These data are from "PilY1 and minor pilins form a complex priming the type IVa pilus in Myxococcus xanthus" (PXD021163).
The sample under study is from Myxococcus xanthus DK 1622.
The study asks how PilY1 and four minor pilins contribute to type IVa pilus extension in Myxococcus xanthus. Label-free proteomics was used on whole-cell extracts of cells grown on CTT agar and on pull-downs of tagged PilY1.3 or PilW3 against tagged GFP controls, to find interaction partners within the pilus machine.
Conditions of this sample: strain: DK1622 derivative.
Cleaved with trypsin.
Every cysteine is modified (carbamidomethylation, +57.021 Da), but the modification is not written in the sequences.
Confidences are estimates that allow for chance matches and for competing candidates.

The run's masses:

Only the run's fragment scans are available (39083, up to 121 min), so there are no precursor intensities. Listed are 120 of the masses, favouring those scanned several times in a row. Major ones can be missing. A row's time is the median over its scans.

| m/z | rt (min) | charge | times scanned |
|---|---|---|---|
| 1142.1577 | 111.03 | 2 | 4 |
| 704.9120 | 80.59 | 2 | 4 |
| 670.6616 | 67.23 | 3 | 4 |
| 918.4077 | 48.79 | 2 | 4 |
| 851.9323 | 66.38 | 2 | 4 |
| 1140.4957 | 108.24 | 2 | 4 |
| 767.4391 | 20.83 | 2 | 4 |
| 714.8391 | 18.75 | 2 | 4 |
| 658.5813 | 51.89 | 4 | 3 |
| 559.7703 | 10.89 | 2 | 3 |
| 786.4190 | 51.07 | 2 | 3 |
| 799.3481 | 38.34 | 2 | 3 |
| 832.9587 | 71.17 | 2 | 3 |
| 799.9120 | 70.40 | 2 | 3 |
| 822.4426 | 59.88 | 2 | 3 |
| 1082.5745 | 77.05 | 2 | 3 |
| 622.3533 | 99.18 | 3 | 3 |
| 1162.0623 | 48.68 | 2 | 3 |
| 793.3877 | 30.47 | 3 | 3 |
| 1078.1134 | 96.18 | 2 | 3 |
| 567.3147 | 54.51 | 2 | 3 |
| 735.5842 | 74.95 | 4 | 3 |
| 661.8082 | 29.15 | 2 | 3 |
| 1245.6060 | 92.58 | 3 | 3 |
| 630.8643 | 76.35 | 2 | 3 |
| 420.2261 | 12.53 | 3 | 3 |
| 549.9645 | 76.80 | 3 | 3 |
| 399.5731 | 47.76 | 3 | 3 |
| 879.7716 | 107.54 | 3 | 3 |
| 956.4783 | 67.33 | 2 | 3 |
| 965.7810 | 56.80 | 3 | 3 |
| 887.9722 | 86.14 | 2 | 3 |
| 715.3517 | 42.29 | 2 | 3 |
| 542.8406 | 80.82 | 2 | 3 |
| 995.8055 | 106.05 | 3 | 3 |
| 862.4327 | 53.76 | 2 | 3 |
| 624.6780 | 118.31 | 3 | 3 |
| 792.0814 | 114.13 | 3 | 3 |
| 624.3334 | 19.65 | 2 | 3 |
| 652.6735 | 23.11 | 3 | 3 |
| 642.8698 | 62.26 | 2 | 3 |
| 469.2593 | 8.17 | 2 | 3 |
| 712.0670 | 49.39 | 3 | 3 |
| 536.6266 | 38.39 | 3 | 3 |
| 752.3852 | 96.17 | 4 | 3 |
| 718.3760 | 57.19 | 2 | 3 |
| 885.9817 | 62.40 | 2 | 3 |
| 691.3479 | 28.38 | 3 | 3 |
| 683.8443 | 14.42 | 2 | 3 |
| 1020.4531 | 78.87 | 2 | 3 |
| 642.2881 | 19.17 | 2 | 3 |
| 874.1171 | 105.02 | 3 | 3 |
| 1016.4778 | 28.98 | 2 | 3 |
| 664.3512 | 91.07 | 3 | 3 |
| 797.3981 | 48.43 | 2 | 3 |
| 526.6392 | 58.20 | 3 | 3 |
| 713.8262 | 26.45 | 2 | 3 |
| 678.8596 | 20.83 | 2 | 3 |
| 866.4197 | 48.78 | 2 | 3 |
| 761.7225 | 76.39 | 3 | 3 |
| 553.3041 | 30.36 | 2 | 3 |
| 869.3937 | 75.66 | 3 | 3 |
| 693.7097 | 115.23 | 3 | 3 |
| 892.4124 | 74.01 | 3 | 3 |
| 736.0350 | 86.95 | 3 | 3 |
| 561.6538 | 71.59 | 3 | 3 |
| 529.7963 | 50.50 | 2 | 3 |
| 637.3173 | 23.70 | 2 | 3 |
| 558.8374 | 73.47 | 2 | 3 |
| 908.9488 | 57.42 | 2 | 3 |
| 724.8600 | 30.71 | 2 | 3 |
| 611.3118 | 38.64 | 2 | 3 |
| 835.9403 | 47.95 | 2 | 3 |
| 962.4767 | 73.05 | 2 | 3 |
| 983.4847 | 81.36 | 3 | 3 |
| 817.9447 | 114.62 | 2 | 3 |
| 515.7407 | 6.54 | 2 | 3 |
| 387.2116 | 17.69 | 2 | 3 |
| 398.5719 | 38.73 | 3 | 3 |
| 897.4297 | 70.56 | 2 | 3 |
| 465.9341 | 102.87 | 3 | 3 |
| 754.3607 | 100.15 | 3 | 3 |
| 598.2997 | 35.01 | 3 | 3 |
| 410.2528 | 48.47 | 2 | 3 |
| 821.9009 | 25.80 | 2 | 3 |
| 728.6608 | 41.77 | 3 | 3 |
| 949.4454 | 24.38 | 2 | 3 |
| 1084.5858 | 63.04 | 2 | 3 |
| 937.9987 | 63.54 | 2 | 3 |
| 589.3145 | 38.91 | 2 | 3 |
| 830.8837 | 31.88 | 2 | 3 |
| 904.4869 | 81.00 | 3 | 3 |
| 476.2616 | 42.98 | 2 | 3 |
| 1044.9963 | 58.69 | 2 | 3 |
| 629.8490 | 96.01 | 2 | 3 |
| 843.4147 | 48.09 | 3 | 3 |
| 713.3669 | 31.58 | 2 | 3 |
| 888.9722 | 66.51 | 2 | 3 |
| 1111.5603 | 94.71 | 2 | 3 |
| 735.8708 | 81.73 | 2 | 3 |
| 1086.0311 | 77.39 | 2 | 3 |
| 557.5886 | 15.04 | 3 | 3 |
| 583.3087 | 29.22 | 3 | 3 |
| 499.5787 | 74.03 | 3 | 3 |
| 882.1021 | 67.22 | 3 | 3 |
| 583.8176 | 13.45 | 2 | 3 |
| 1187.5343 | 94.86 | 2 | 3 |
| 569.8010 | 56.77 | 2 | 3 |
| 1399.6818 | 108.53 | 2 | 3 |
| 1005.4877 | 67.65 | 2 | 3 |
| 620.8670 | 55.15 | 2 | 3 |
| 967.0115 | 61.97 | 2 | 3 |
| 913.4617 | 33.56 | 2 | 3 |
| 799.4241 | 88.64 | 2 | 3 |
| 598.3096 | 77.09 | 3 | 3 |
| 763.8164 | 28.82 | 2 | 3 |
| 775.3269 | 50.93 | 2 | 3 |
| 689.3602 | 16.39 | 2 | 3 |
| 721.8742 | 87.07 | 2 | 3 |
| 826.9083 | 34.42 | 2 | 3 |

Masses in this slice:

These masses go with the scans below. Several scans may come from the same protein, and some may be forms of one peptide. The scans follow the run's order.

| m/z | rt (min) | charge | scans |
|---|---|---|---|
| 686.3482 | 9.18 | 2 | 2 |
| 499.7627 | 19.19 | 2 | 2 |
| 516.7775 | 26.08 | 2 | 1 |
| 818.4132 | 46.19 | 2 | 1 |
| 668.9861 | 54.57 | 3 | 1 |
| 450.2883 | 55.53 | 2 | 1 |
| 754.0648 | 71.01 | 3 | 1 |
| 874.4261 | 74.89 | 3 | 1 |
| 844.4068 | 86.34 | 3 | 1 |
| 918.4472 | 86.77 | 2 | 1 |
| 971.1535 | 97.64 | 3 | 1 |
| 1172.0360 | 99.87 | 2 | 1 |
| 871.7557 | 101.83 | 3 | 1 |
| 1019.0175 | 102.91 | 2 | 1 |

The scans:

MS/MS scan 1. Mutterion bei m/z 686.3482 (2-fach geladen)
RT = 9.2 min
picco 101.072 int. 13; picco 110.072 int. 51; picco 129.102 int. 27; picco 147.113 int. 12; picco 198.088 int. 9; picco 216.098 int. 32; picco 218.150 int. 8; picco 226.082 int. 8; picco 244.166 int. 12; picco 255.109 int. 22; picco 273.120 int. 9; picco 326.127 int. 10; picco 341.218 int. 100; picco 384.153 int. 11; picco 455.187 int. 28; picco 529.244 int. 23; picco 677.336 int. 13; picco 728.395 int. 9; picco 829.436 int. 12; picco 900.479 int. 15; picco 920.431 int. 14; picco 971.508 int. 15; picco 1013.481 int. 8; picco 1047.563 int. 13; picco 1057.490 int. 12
Explained peaks: 147.113 y1 +K, 244.166 y2 +P, 341.218 y3 +P, 728.395 y8, 829.436 y9 +T, 900.479 y10 +A, 971.508 y11 +A, 273.120 b3 +QGS, 129.102 y1-18, 255.109 b3-18, 384.153 b4-17, 455.187 b5-17, 101.072 a1, 677.336 precursor-18^2, 198.088 int(SQ-18), 216.098 int(SQ)
Ranked matches: {"QGSQAATGASTAPPK": "almost certain"}
Protein: Thiamine pyrimidine synthase (MXAN_2831, Q1D8I1)

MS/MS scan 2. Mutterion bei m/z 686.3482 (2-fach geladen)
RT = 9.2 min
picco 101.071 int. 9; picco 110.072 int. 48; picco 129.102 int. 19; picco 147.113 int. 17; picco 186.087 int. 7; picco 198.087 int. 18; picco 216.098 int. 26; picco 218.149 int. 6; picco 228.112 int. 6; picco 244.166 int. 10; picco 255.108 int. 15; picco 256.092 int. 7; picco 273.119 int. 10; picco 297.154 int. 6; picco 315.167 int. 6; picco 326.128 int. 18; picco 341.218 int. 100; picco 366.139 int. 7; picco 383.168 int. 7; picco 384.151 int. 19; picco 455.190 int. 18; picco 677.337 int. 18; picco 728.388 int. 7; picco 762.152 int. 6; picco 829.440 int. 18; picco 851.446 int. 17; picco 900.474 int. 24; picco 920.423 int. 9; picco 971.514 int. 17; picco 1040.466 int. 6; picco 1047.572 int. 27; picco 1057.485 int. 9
Same precursor as scan 1 and at about the same time. The peaks in common include scan 1's b3, y1, y2, y3, y8, y9, y10 and y11.
Explained peaks: 147.113 y1 +K, 244.166 y2 +P, 341.218 y3 +P, 728.388 y8, 829.440 y9 +T, 900.474 y10 +A, 971.514 y11 +A, 186.087 b2 +QG, 273.119 b3 +S, 129.102 y1-18, 255.108 b3-18, 256.092 b3-17, 383.168 b4-18, 384.151 b4-17, 455.190 b5-17, 101.071 a1, 677.337 precursor-18^2, 198.087 int(SQ-18), 216.098 int(SQ)
Ranked matches: {"QGSQAATGASTAPPK": "almost certain"}
Protein: Thiamine pyrimidine synthase (MXAN_2831, Q1D8I1)

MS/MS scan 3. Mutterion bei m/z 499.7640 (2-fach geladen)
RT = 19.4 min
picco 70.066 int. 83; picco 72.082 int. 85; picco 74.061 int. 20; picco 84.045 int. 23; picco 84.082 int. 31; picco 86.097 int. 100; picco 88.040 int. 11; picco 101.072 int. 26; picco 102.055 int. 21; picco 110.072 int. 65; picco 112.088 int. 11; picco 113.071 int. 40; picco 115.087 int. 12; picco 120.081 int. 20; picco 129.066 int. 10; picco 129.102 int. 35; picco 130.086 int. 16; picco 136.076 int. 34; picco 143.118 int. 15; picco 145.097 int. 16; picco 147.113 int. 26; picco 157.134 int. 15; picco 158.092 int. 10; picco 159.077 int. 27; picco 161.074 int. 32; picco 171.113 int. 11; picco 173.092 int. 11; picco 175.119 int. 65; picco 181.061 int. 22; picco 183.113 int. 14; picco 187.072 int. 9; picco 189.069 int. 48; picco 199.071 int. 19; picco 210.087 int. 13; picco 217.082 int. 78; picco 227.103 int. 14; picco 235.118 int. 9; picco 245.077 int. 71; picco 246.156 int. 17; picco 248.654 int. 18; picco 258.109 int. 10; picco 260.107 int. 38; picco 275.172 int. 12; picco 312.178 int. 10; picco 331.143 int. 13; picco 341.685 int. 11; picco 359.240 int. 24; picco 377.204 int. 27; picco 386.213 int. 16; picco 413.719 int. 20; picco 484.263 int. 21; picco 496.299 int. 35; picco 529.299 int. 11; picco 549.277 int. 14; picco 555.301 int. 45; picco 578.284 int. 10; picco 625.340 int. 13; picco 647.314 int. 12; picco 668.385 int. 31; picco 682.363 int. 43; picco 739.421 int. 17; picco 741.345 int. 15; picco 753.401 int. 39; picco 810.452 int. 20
Explained peaks: 175.119 y1 +R, 312.178 y2 +H, 484.263 y4 +TA, 555.301 y5 +A, 668.385 y6 +L, 739.421 y7 +A, 810.452 y8 +A, 189.069 b2 +GM, 260.107 b3 +A, 331.143 b4 +A, 158.092 y1-17, 161.074 a2, 74.061 imm. T, 86.097 imm. L/I, 110.072 imm. H, 112.088 imm. R-17
Ranked matches: {"GMAALATAHR": "almost certain"}
Protein: Thiamine-monophosphate kinase (thiL, Q1CXQ9)

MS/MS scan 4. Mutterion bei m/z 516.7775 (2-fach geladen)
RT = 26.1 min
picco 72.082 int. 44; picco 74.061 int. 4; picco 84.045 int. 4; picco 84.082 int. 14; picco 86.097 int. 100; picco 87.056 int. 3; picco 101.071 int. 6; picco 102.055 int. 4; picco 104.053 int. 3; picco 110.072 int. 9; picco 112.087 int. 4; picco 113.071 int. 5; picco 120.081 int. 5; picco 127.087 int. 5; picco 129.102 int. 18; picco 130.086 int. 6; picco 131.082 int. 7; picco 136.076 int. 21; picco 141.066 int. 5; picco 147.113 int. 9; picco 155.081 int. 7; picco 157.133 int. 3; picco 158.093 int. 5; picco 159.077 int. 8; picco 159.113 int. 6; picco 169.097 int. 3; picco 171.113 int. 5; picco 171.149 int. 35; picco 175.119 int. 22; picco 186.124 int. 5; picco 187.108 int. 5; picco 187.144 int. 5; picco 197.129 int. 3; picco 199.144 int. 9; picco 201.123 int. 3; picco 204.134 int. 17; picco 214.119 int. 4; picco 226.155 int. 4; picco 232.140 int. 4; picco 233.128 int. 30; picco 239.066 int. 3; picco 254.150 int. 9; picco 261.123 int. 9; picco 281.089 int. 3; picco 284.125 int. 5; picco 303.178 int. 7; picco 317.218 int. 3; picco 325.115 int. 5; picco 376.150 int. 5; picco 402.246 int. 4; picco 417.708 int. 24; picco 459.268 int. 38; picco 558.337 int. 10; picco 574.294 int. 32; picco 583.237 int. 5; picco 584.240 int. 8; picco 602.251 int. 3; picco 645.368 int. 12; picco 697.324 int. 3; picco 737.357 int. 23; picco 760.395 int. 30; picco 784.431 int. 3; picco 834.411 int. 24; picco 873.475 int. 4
Explained peaks: 175.119 y1 +R, 402.246 y4 +GVA, 737.357 y7 +YDG, 834.411 y8 +P, 417.708 y8^2, 199.144 b2 +VV, 158.093 y1-17, 171.149 a2, 214.119 int(GGV), 376.150 int(PYD), 72.082 imm. V, 112.087 imm. R-17, 136.076 imm. Y
Ranked matches: {"VVPYDGGVAR": "almost certain"}
Protein: Thiamine pyrimidine synthase (MXAN_2831, Q1D8I1)

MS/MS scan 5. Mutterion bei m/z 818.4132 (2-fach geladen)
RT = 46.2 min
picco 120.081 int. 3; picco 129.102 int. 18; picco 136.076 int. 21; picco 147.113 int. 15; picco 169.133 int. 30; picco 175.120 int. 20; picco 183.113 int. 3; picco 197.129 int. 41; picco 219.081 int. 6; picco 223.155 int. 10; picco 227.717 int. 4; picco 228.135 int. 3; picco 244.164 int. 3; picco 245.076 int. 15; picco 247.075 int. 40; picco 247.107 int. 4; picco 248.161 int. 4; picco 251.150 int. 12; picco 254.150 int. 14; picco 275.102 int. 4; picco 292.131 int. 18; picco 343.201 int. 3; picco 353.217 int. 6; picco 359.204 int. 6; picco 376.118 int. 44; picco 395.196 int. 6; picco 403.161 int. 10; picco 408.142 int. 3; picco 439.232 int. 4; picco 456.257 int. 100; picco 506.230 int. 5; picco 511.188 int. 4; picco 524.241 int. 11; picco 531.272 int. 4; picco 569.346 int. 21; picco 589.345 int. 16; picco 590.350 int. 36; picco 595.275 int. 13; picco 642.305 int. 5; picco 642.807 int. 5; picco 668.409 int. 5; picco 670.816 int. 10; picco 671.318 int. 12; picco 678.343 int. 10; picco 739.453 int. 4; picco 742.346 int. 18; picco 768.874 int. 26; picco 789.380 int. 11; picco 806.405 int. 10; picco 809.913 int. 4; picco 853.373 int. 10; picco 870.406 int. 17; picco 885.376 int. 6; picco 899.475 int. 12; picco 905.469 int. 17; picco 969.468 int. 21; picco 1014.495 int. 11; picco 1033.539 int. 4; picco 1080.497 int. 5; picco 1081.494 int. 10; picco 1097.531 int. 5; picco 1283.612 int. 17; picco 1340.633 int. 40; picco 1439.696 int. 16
Explained peaks: 175.120 y1 +R, 359.204 y3 +PS, 456.257 y4 +P, 569.346 y5 +L, 668.409 y6 +V, 739.453 y7 +A, 899.475 y8 +C, 1014.495 y9 +D, 1283.612 y12 +PGD, 642.305 y12^2, 1340.633 y13 +G, 670.816 y13^2, 1439.696 y14 +V, 768.874 y15^2 +P, 197.129 b2 +VP, 353.217 b4 +VG, 439.232 y4-17, 169.133 a2, 809.913 precursor-17^2, 254.150 int(PVG), 642.807 y12^2+i, 671.318 y13^2+i
Ranked matches: {"VPVGPGDDCAVLPPSR": "almost certain"}
Protein: Thiamine-monophosphate kinase (thiL, Q1CXQ9)
Probably mixed in: MDEYQVQFAEM[Oxidation]TK [z=2] - 147.113 y1, 247.075 b2, 248.161 y2, 376.118 b3, 395.196 y3, 524.241 y4, 595.275 y5, 742.346 y6, 870.406 y7, 969.468 y8, 1097.531 y9

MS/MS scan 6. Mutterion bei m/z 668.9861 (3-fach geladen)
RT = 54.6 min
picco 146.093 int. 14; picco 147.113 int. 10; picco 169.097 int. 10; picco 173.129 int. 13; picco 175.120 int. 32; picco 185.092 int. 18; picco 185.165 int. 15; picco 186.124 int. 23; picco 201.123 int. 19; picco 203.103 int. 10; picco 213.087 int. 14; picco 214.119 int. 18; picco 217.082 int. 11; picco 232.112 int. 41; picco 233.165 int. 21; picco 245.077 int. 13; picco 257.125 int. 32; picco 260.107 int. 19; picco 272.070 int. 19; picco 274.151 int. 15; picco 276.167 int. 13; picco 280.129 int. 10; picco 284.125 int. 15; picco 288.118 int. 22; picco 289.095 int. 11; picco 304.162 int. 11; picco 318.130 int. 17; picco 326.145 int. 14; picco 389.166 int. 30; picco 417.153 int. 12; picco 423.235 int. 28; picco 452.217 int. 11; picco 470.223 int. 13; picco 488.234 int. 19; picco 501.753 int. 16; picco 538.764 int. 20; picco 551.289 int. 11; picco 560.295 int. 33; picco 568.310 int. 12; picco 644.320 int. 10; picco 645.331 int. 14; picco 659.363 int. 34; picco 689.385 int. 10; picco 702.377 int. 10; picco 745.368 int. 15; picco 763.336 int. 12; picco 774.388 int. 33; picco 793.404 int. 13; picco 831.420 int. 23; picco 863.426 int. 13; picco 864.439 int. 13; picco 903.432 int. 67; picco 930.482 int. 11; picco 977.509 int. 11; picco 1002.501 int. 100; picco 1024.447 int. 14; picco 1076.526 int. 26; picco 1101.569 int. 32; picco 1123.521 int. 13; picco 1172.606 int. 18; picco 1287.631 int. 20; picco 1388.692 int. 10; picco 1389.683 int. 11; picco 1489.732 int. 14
Explained peaks: 175.120 y1 +R, 276.167 y2 +T, 423.235 y3 +F, 560.295 y4 +H, 659.363 y5 +V, 774.388 y6 +D, 903.432 y7 +E, 452.217 y7^2, 1002.501 y8 +V, 501.753 y8^2, 1101.569 y9 +V, 551.289 y9^2, 1172.606 y10 +A, 1287.631 y11 +D, 644.320 y11^2, 1388.692 y12 +T, 1489.732 y13 +T, 745.368 y13^2, 257.125 b3 +GAQ, 417.153 b4 +C, 173.129 int(VT-28), 185.092 int(TT-18), 201.123 int(VT), 203.103 int(TT), 217.082 int(TD), 232.112 int(CV-28), 245.077 int(ED), 260.107 int(CV), 288.118 int(TDA), 289.095 int(QC), 318.130 int(TTD), 389.166 int(TTDA)
Ranked matches: {"GAQCVTTDAVVEDVHFTR": "almost certain"}
Protein: Thiamine-monophosphate kinase (thiL, Q1CXQ9)

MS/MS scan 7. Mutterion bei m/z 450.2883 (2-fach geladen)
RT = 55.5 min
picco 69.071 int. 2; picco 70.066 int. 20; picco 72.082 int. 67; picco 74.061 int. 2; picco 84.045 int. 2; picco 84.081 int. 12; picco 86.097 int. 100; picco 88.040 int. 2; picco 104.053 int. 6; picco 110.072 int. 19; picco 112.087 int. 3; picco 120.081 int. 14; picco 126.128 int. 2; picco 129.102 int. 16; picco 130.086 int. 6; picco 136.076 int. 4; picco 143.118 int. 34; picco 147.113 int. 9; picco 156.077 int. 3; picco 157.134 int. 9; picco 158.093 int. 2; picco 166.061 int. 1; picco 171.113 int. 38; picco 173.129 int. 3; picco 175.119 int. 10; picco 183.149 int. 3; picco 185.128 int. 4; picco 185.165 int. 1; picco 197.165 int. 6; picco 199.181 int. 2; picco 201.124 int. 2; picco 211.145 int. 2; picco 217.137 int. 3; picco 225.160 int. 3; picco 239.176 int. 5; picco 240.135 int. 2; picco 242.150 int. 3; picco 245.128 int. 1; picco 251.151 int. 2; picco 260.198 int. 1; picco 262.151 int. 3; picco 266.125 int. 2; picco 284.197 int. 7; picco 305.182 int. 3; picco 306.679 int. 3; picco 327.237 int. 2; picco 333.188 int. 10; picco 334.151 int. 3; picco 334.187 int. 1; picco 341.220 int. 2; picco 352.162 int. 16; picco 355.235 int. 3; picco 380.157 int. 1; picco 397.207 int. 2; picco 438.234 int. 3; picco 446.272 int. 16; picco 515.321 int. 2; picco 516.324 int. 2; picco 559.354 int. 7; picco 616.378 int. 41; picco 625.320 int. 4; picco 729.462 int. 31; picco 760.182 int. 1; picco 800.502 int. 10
Explained peaks: 175.119 y1 +R, 262.151 y2 +S, 333.188 y3 +A, 446.272 y4 +L, 559.354 y5 +L, 616.378 y6 +G, 729.462 y7 +L, 800.502 y8 +A, 171.113 b2 +VA, 284.197 b3 +L, 341.220 b4 +G, 158.093 y1-17, 245.128 y2-17, 143.118 a2, 157.134 int(AL-28), 185.128 int(AL), 242.150 int(ALG), 355.235 int(ALGL), 72.082 imm. V, 86.097 imm. L/I, 112.087 imm. R-17
Ranked matches: {"VALGLLASR": "almost certain"}
Protein: Thiamine-monophosphate kinase (thiL, Q1CXQ9)

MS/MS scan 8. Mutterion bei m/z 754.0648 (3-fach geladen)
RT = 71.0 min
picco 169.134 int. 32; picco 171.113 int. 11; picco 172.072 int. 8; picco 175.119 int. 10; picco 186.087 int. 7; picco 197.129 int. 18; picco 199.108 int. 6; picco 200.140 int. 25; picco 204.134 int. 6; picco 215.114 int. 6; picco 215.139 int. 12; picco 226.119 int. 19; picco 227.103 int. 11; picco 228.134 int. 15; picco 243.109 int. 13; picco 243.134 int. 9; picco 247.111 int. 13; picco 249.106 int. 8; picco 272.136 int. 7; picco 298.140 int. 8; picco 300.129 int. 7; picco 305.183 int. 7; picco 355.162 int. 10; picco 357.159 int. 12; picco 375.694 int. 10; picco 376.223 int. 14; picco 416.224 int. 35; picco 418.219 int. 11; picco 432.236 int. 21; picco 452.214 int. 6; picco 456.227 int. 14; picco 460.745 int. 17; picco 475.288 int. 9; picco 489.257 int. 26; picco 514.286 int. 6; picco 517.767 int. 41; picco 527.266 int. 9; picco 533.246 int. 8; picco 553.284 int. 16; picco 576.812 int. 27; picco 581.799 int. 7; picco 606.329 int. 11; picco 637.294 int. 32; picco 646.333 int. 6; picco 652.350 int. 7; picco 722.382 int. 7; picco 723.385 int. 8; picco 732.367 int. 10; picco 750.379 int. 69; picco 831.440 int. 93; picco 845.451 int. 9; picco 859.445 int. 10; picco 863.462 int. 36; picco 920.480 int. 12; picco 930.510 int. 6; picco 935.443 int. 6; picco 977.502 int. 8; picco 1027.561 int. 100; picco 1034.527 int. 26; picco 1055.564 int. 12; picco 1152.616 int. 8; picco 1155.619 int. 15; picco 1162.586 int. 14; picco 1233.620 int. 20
Explained peaks: 204.134 y2 +GK, 305.183 y3 +T, 376.223 y4 +A, 475.288 y5 +V, 606.329 y6 +M, 831.440 y8 +PQ, 416.224 y8^2, 930.510 y9 +V, 1027.561 y10 +P, 514.286 y10^2, 1155.619 y12 +GA, 637.294 b6, 750.379 b7 +I, 375.694 b7^2, 863.462 b8 +L, 432.236 b8^2, 920.480 b9 +G, 460.745 b9^2, 977.502 b10 +G, 489.257 b10^2, 1034.527 b11 +G, 517.767 b11^2, 553.284 b12^2 +A, 1162.586 b13 +G, 581.799 b13^2, 1233.620 b14 +A, 732.367 b7-18, 845.451 b8-18, 722.382 a7, 169.134 int(PV-28), 171.113 int(GL), 172.072 int(GGG), 186.087 int(GGA), 197.129 int(PV), 215.139 int(LE-28), 226.119 int(PQ), 228.134 int(LGG), 243.109 int(GGGA), 243.134 int(LE), 357.159 int(PQM), 456.227 int(VPQM), 527.266 int(PQMVA), 652.350 int(PVPQMV)
Ranked matches: {"HGLEAEILGGGAGAPVPQMVATGK": "almost certain"}
Protein: Thiamine pyrimidine synthase (MXAN_2831, Q1D8I1)

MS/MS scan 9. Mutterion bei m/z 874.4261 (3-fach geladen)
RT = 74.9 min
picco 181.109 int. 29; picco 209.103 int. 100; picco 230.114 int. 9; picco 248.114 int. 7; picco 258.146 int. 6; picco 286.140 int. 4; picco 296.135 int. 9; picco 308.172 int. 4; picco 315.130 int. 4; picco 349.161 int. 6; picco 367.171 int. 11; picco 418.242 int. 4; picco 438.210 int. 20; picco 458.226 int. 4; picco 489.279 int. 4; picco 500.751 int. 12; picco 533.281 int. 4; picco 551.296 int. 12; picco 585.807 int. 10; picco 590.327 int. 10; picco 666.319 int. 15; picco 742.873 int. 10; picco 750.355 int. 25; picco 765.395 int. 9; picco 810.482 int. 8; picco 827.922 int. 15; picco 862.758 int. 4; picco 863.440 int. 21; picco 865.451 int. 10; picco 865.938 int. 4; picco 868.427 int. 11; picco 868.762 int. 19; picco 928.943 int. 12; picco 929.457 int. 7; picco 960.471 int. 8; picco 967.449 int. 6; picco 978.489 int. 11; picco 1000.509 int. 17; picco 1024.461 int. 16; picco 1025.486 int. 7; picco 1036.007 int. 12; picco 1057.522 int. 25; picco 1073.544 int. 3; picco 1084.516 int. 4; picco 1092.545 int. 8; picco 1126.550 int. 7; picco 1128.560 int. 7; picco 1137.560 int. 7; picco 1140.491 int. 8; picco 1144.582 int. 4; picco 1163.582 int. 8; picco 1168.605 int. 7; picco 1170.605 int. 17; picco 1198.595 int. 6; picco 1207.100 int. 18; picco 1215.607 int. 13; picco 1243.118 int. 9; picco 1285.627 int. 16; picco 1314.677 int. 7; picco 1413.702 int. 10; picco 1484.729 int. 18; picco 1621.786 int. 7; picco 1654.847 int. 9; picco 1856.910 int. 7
Explained peaks: 418.242 y4, 489.279 y5 +A, 590.327 y6 +T, 750.355 y7 +C, 863.440 y8 +L, 1000.509 y9 +H, 500.751 y9^2, 1057.522 y10 +G, 1170.605 y11 +L, 585.807 y11^2, 1285.627 y12 +D, 1413.702 y13 +Q, 1484.729 y14 +A, 742.873 y14^2, 1654.847 y16 +GL, 827.922 y16^2, 1856.910 y18 +SD, 928.943 y18^2, 978.489 y19^2 +V, 1036.007 y20^2 +D, 1092.545 y21^2 +L, 1163.582 y23^2 +AA, 1207.100 y24^2 +S, 209.103 b2 +HA, 296.135 b3 +S, 367.171 b4 +A, 438.210 b5 +A, 551.296 b6 +L, 666.319 b7 +D, 765.395 b8 +V, 967.449 b10 +SD, 1024.461 b11 +G, 1137.560 b12 +L, 1621.786 b17, 1198.595 y24-17^2, 349.161 b4-18, 533.281 b6-18, 181.109 a2, 868.427 precursor-18^3, 868.762 precursor-17^3, 230.114 int(ASA), 286.140 int(DGL), 308.172 int(LGH), 315.130 int(AQD)
Ranked matches: {"HASAALDVSDGLAQDLGHLCTASGVR": "almost certain"}
Protein: Thiamine-monophosphate kinase (thiL, Q1CXQ9)

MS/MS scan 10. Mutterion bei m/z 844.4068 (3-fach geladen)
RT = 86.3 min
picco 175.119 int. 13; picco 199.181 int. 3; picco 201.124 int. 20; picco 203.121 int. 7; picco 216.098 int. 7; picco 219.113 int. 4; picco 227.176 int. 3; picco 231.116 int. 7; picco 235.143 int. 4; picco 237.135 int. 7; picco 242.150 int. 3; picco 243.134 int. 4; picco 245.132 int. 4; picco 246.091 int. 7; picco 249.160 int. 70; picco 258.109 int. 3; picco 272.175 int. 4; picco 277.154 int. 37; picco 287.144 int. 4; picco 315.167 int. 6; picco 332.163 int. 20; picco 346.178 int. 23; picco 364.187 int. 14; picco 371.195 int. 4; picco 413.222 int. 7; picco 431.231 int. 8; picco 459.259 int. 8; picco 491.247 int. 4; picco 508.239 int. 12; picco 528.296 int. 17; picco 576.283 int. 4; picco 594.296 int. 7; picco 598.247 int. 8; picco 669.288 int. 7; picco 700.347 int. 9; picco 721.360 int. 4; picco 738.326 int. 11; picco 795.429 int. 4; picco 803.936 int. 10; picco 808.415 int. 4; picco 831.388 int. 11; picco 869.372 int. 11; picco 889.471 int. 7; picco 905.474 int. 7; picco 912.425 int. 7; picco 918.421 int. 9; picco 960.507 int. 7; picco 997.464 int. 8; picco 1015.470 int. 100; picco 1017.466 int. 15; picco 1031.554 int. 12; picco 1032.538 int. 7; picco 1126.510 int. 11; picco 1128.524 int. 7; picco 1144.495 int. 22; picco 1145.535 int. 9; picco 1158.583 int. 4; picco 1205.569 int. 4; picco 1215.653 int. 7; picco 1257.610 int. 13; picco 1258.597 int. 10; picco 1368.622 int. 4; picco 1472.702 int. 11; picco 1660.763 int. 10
Explained peaks: 528.296 y4, 700.347 y6 +GD, 831.388 y7 +M, 918.421 y8 +S, 1015.470 y9 +P, 508.239 y9^2, 1144.495 y10 +E, 1257.610 y11 +L, 1472.702 y13 +SQ, 1660.763 y15 +ST, 912.425 y16^2 +Y, 277.154 b2 +YL, 364.187 b3 +S, 1145.535 b10, 997.464 y9-18, 1126.510 y10-18, 1368.622 y12-17, 346.178 b3-18, 459.259 b4-18, 249.160 a2, 201.124 int(LS), 203.121 int(MV-28), 216.098 int(SQ), 231.116 int(MV), 242.150 int(QL), 243.134 int(LE), 245.132 int(LM), 332.163 int(SLM), 371.195 int(QLE), 431.231 int(SLMV)
Ranked matches: {"YLSLMVYSTSQLEPSMGDHLMK with an M+1 precursor": "almost certain"}
Protein: Glutathione S-transferase domain protein (MXAN_0548, Q1DEV6)

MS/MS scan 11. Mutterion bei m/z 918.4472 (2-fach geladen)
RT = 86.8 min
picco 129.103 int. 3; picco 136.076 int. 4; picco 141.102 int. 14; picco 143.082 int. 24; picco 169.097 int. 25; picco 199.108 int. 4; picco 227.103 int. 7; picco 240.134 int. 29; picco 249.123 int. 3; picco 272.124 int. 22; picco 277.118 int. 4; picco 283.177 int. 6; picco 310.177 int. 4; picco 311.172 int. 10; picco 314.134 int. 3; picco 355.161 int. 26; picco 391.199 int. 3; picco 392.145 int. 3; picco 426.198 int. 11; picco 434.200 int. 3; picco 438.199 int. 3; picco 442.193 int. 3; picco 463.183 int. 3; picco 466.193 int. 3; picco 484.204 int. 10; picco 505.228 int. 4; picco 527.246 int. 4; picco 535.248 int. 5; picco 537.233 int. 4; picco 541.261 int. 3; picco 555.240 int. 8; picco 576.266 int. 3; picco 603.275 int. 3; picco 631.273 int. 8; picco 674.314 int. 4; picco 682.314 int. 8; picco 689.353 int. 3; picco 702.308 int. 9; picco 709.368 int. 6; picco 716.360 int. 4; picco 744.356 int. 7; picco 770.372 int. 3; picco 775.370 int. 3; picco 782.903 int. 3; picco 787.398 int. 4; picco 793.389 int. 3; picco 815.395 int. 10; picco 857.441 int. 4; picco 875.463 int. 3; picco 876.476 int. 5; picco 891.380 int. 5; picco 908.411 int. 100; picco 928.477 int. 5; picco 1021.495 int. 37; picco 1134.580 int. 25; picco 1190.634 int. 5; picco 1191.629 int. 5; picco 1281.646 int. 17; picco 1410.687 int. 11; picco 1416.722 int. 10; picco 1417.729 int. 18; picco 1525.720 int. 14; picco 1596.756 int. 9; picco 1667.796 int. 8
Explained peaks: 434.200 y4, 535.248 y5 +T, 682.314 y6 +F, 908.411 y8 +PE, 1021.495 y9 +L, 1134.580 y10 +L, 1281.646 y11 +F, 1410.687 y12 +E, 1525.720 y13 +D, 1596.756 y14 +A, 1667.796 y15 +A, 169.097 b2 +AP, 240.134 b3 +A, 311.172 b4 +A, 426.198 b5 +D, 555.240 b6 +E, 702.308 b7 +F, 815.395 b8 +L, 928.477 b9 +L, 891.380 y8-17, 537.233 b6-18, 141.102 a2, 283.177 a4, 527.246 a6, 674.314 a7, 787.398 a8, 143.082 int(AA), 199.108 int(PE-28), 227.103 int(PE), 249.123 int(FT), 277.118 int(EF), 355.161 int(PAAD), 392.145 int(DEF), 463.183 int(ADEF), 484.204 int(PAADE), 505.228 int(DEFL), 631.273 int(PAADEF)
Ranked matches: {"APAADEFLLPEFTGSRD": "almost certain"}
Protein: Thiamine pyrimidine synthase (MXAN_2831, Q1D8I1)

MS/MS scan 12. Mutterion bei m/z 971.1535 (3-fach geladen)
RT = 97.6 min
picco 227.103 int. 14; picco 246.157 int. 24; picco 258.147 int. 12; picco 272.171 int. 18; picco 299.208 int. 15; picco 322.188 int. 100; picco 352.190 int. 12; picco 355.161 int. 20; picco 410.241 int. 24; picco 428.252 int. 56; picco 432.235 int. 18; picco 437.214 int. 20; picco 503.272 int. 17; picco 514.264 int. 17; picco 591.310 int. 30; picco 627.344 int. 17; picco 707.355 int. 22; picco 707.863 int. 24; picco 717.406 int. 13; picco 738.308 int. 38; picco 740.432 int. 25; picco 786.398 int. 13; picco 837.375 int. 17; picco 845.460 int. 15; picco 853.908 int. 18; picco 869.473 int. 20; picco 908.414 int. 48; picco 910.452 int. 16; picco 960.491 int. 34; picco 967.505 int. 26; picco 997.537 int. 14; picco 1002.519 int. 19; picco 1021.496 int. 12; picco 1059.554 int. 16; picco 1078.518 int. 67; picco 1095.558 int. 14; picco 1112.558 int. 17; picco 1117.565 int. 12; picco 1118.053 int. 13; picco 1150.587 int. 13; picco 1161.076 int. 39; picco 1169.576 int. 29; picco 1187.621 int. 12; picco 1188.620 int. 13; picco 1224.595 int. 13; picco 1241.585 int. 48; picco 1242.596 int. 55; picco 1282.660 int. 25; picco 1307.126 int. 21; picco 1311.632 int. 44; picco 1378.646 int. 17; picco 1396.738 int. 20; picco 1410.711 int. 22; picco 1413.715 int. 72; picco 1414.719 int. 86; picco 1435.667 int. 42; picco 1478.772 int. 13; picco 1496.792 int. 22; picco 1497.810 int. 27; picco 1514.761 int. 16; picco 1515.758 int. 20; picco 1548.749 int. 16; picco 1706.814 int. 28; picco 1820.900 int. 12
Explained peaks: 322.188 y2 +FR, 437.214 y3 +D, 738.308 y6 +GED, 837.375 y7 +V, 908.414 y8 +A, 1021.496 y9 +I, 1078.518 y10 +G, 1241.585 y11 +Y, 1378.646 y12 +H, 1435.667 y13 +G, 1548.749 y14 +L, 1706.814 y16 +GT, 853.908 y16^2, 910.452 y17^2 +L, 1117.565 y21^2, 1161.076 y22^2 +S, 1242.596 y23^2 +Y, 1307.126 y24^2 +E, 299.208 b3 +GLK, 428.252 b4 +E, 591.310 b5 +Y, 1002.519 b19^2, 410.241 b4-18, 1187.621 b11-18, 1188.620 b11-17, 258.147 int(KE)
Ranked matches: {"GLKEYSTEALLGTLGHYGIAVGEDDFR": "almost certain"}
Protein: Uncharacterized protein (MXAN_1453, Q1DCB3)
Probably mixed in: NFTGLVSEQSLYNLMAR [z=2] - 246.157 y2, 967.505 y8, 1095.558 y9, 1311.632 y11, 1410.711 y12

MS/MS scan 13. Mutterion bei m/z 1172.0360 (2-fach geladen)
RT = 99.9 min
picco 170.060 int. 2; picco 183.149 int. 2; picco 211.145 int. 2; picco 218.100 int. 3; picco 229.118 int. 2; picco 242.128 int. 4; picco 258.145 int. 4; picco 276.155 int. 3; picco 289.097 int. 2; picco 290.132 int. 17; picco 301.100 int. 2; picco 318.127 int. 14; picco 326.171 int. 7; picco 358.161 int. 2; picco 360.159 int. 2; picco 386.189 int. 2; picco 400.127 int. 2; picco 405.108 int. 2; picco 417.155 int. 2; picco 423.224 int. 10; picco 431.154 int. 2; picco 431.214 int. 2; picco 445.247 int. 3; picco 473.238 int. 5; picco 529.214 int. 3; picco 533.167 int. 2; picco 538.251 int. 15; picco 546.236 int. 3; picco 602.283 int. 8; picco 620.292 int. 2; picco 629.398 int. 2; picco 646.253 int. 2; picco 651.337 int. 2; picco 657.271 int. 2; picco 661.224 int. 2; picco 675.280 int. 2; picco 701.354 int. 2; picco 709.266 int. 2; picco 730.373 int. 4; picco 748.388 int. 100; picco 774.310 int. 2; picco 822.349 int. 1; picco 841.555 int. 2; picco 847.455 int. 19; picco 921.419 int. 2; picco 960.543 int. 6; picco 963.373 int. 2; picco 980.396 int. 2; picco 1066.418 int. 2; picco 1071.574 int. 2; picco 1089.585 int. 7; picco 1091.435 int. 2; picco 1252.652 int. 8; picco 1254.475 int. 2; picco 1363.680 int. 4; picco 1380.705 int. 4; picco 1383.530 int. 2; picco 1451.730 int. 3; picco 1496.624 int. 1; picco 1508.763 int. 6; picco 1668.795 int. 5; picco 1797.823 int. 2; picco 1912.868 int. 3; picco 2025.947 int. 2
Explained peaks: 276.155 y2 +EK, 423.224 y3 +F, 538.251 y4 +D, 651.337 y5 +I, 748.388 y6 +P, 847.455 y7 +V, 960.543 y8 +I, 1089.585 y9 +E, 1252.652 y10 +Y, 1380.705 y11 +Q, 1451.730 y12 +A, 1508.763 y13 +G, 1668.795 y14 +C, 1797.823 y15 +E, 1912.868 y16 +D, 2025.947 y17 +L, 318.127 b2 +WM, 431.214 b3 +L, 546.236 b4 +D, 675.280 b5 +E, 963.373 b8 +CGA, 1091.435 b9 +Q, 1254.475 b10 +Y, 1383.530 b11 +E, 1496.624 b12 +I, 258.145 y2-18, 730.373 y6-18, 1071.574 y9-18, 1363.680 y11-17, 657.271 b5-18, 290.132 a2, 183.149 int(PI-28), 211.145 int(PI), 229.118 int(LD), 289.097 int(CGA), 326.171 int(PID), 358.161 int(LDE), 360.159 int(MLD), 405.108 int(DEC), 417.155 int(CGAQ), 473.238 int(PIDF), 602.283 int(PIDFE)
Ranked matches: {"WMLDECGAQYEIVPIDFEK": "almost certain"}
Protein: Glutathione S-transferase domain protein (MXAN_0548, Q1DEV6)

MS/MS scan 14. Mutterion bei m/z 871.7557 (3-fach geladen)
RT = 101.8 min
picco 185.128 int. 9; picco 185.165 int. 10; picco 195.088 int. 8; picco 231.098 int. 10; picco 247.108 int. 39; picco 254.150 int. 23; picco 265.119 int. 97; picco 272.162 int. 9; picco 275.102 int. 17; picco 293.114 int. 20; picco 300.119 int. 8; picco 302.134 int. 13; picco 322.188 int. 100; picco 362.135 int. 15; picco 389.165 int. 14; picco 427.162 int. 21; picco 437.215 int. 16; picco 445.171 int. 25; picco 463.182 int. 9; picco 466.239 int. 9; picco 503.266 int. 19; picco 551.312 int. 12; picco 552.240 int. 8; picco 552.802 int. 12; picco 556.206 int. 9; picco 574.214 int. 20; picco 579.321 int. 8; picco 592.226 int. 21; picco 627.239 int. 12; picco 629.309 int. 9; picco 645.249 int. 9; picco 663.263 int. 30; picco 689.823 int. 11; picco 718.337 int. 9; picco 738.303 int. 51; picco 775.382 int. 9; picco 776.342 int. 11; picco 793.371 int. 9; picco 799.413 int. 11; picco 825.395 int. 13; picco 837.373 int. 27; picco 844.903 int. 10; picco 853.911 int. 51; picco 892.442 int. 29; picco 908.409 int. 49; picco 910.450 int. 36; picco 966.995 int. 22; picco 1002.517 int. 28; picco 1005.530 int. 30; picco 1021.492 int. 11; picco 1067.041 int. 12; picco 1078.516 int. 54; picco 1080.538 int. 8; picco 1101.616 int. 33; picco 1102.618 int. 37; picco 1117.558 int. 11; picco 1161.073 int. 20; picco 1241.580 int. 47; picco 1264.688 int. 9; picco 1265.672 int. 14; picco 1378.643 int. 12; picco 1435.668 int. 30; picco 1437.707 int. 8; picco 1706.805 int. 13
Against scan 12, the neutral mass is about 298.19 Da lighter. The peaks in common include that scan's y11, y12, y13, y16, y16^2, y17^2, y21^2 and y22^2. Moved by the same mass: scan 12's b5 to 293.114 (b2 here).
Explained peaks: 322.188 y2 +FR, 437.215 y3 +D, 552.240 y4 +D, 738.303 y6 +GE, 837.373 y7 +V, 908.409 y8 +A, 1021.492 y9 +I, 1078.516 y10 +G, 1241.580 y11 +Y, 1378.643 y12 +H, 689.823 y12^2, 1435.668 y13 +G, 718.337 y13^2, 825.395 y15^2 +TL, 1706.805 y16 +G, 853.911 y16^2, 910.450 y17^2 +L, 1002.517 y19^2 +AL, 1067.041 y20^2 +E, 1117.558 y21^2 +T, 1161.073 y22^2 +S, 293.114 b2 +EY, 966.995 b19^2, 844.903 y16-18^2, 275.102 b2-18, 362.135 b3-18, 463.182 b4-18, 592.226 b5-18, 663.263 b6-18, 776.342 b7-18, 265.119 a2, 185.128 int(AL), 195.088 int(GH), 231.098 int(TE), 254.150 int(LGT-18), 272.162 int(LGT), 302.134 int(TEA), 389.165 int(STEA)
Ranked matches: {"EYSTEALLGTLGHYGIAVGEDDFR": "almost certain"}
Protein: Uncharacterized protein (MXAN_1453, Q1DCB3)
Probably mixed in: KYDTDVAVIVATAYPTVDTAVASLK [z=3] - 793.371 b7, 892.442 b8, 1005.530 b9, 1101.616 y11

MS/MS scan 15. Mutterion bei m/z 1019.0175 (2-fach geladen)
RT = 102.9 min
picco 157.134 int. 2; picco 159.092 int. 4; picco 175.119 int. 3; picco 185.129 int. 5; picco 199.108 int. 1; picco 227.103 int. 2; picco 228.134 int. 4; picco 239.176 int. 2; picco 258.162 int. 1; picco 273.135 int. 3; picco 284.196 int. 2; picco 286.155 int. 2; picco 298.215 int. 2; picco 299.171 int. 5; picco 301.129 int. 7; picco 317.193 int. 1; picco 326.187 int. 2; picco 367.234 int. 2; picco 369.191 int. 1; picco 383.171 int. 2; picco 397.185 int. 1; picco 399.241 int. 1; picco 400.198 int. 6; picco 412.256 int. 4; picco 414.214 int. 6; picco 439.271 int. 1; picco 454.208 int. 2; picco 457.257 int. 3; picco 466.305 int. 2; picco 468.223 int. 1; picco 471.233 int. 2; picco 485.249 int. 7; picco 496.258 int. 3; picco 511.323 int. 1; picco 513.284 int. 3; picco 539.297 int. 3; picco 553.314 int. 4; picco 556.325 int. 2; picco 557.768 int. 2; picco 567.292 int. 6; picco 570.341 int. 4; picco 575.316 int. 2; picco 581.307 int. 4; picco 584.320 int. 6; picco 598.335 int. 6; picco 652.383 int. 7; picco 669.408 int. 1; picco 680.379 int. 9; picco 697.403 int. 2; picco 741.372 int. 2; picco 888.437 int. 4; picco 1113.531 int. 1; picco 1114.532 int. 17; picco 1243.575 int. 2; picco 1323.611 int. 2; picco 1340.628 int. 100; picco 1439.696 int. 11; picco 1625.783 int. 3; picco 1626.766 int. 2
Explained peaks: 175.119 y1 +R, 317.193 y3 +AA, 741.372 y7, 888.437 y8 +F, 1114.532 y10 +PE, 557.768 y10^2, 1243.575 y11 +E, 1340.628 y12 +P, 1439.696 y13 +V, 1625.783 y14 +W, 185.129 b2 +LA, 298.215 b3 +L, 412.256 b4 +N, 598.335 b5 +W, 697.403 b6 +V, 1323.611 y12-17, 581.307 b5-17, 680.379 b6-17, 157.134 a2, 570.341 a5, 669.408 a6, 199.108 int(PE-28), 227.103 int(PE), 228.134 int(LN), 258.162 int(WV-28), 273.135 int(NW-28), 286.155 int(WV), 299.171 int(ALN), 301.129 int(NW), 400.198 int(NWV), 414.214 int(LNW), 485.249 int(ALNW), 513.284 int(LNWV), 159.092 imm. W
Ranked matches: {"LALNWVPEPEFGGFYAAR": "almost certain"}
Protein: Thiamine pyrimidine synthase (MXAN_2831, Q1D8I1)

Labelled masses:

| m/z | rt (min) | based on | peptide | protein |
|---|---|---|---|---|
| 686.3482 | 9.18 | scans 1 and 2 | QGSQAATGASTAPPK | Thiamine pyrimidine synthase (Q1D8I1) |
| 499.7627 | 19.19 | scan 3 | GMAALATAHR | thiL |
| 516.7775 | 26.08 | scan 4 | VVPYDGGVAR | Thiamine pyrimidine synthase (Q1D8I1) |
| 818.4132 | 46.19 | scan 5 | VPVGPGDDCAVLPPSR | thiL |
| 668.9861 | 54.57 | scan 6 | GAQCVTTDAVVEDVHFTR | thiL |
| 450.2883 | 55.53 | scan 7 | VALGLLASR | thiL |
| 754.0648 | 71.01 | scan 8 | HGLEAEILGGGAGAPVPQMVATGK | Thiamine pyrimidine synthase (Q1D8I1) |
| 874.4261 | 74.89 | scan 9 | HASAALDVSDGLAQDLGHLCTASGVR | thiL |
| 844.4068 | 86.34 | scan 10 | YLSLMVYSTSQLEPSMGDHLMK with an M+1 precursor | Glutathione S-transferase domain protein (Q1DEV6) |
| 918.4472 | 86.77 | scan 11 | APAADEFLLPEFTGSRD | Thiamine pyrimidine synthase (Q1D8I1) |
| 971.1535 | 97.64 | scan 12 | GLKEYSTEALLGTLGHYGIAVGEDDFR | Uncharacterized protein (Q1DCB3) |
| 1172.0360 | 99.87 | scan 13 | WMLDECGAQYEIVPIDFEK | Glutathione S-transferase domain protein (Q1DEV6) |
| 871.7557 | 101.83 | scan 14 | EYSTEALLGTLGHYGIAVGEDDFR | Uncharacterized protein (Q1DCB3) |
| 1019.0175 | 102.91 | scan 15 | LALNWVPEPEFGGFYAAR | Thiamine pyrimidine synthase (Q1D8I1) |

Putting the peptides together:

- Scans 1, 2, 4, 8, 11 and 15: 5 peptides of Thiamine pyrimidine synthase (MXAN_2831, Q1D8I1). These scans cover residues 30-44, 53-70, 78-101, 179-188 and 328-344 of its 344 residues.
- Scans 3, 5, 6, 7 and 9: 5 peptides of Thiamine-monophosphate kinase (thiL, Q1CXQ9). These scans cover residues 20-53, 104-113 and 189-223 of its 315 residues.
- Scans 10 and 13: 2 peptides of Glutathione S-transferase domain protein (MXAN_0548, Q1DEV6). These scans cover residues 16-34 and 92-113 of its 190 residues.
- Scans 12 and 14: 2 peptides of Uncharacterized protein (MXAN_1453, Q1DCB3). These scans cover residues 28-54 of its 317 residues.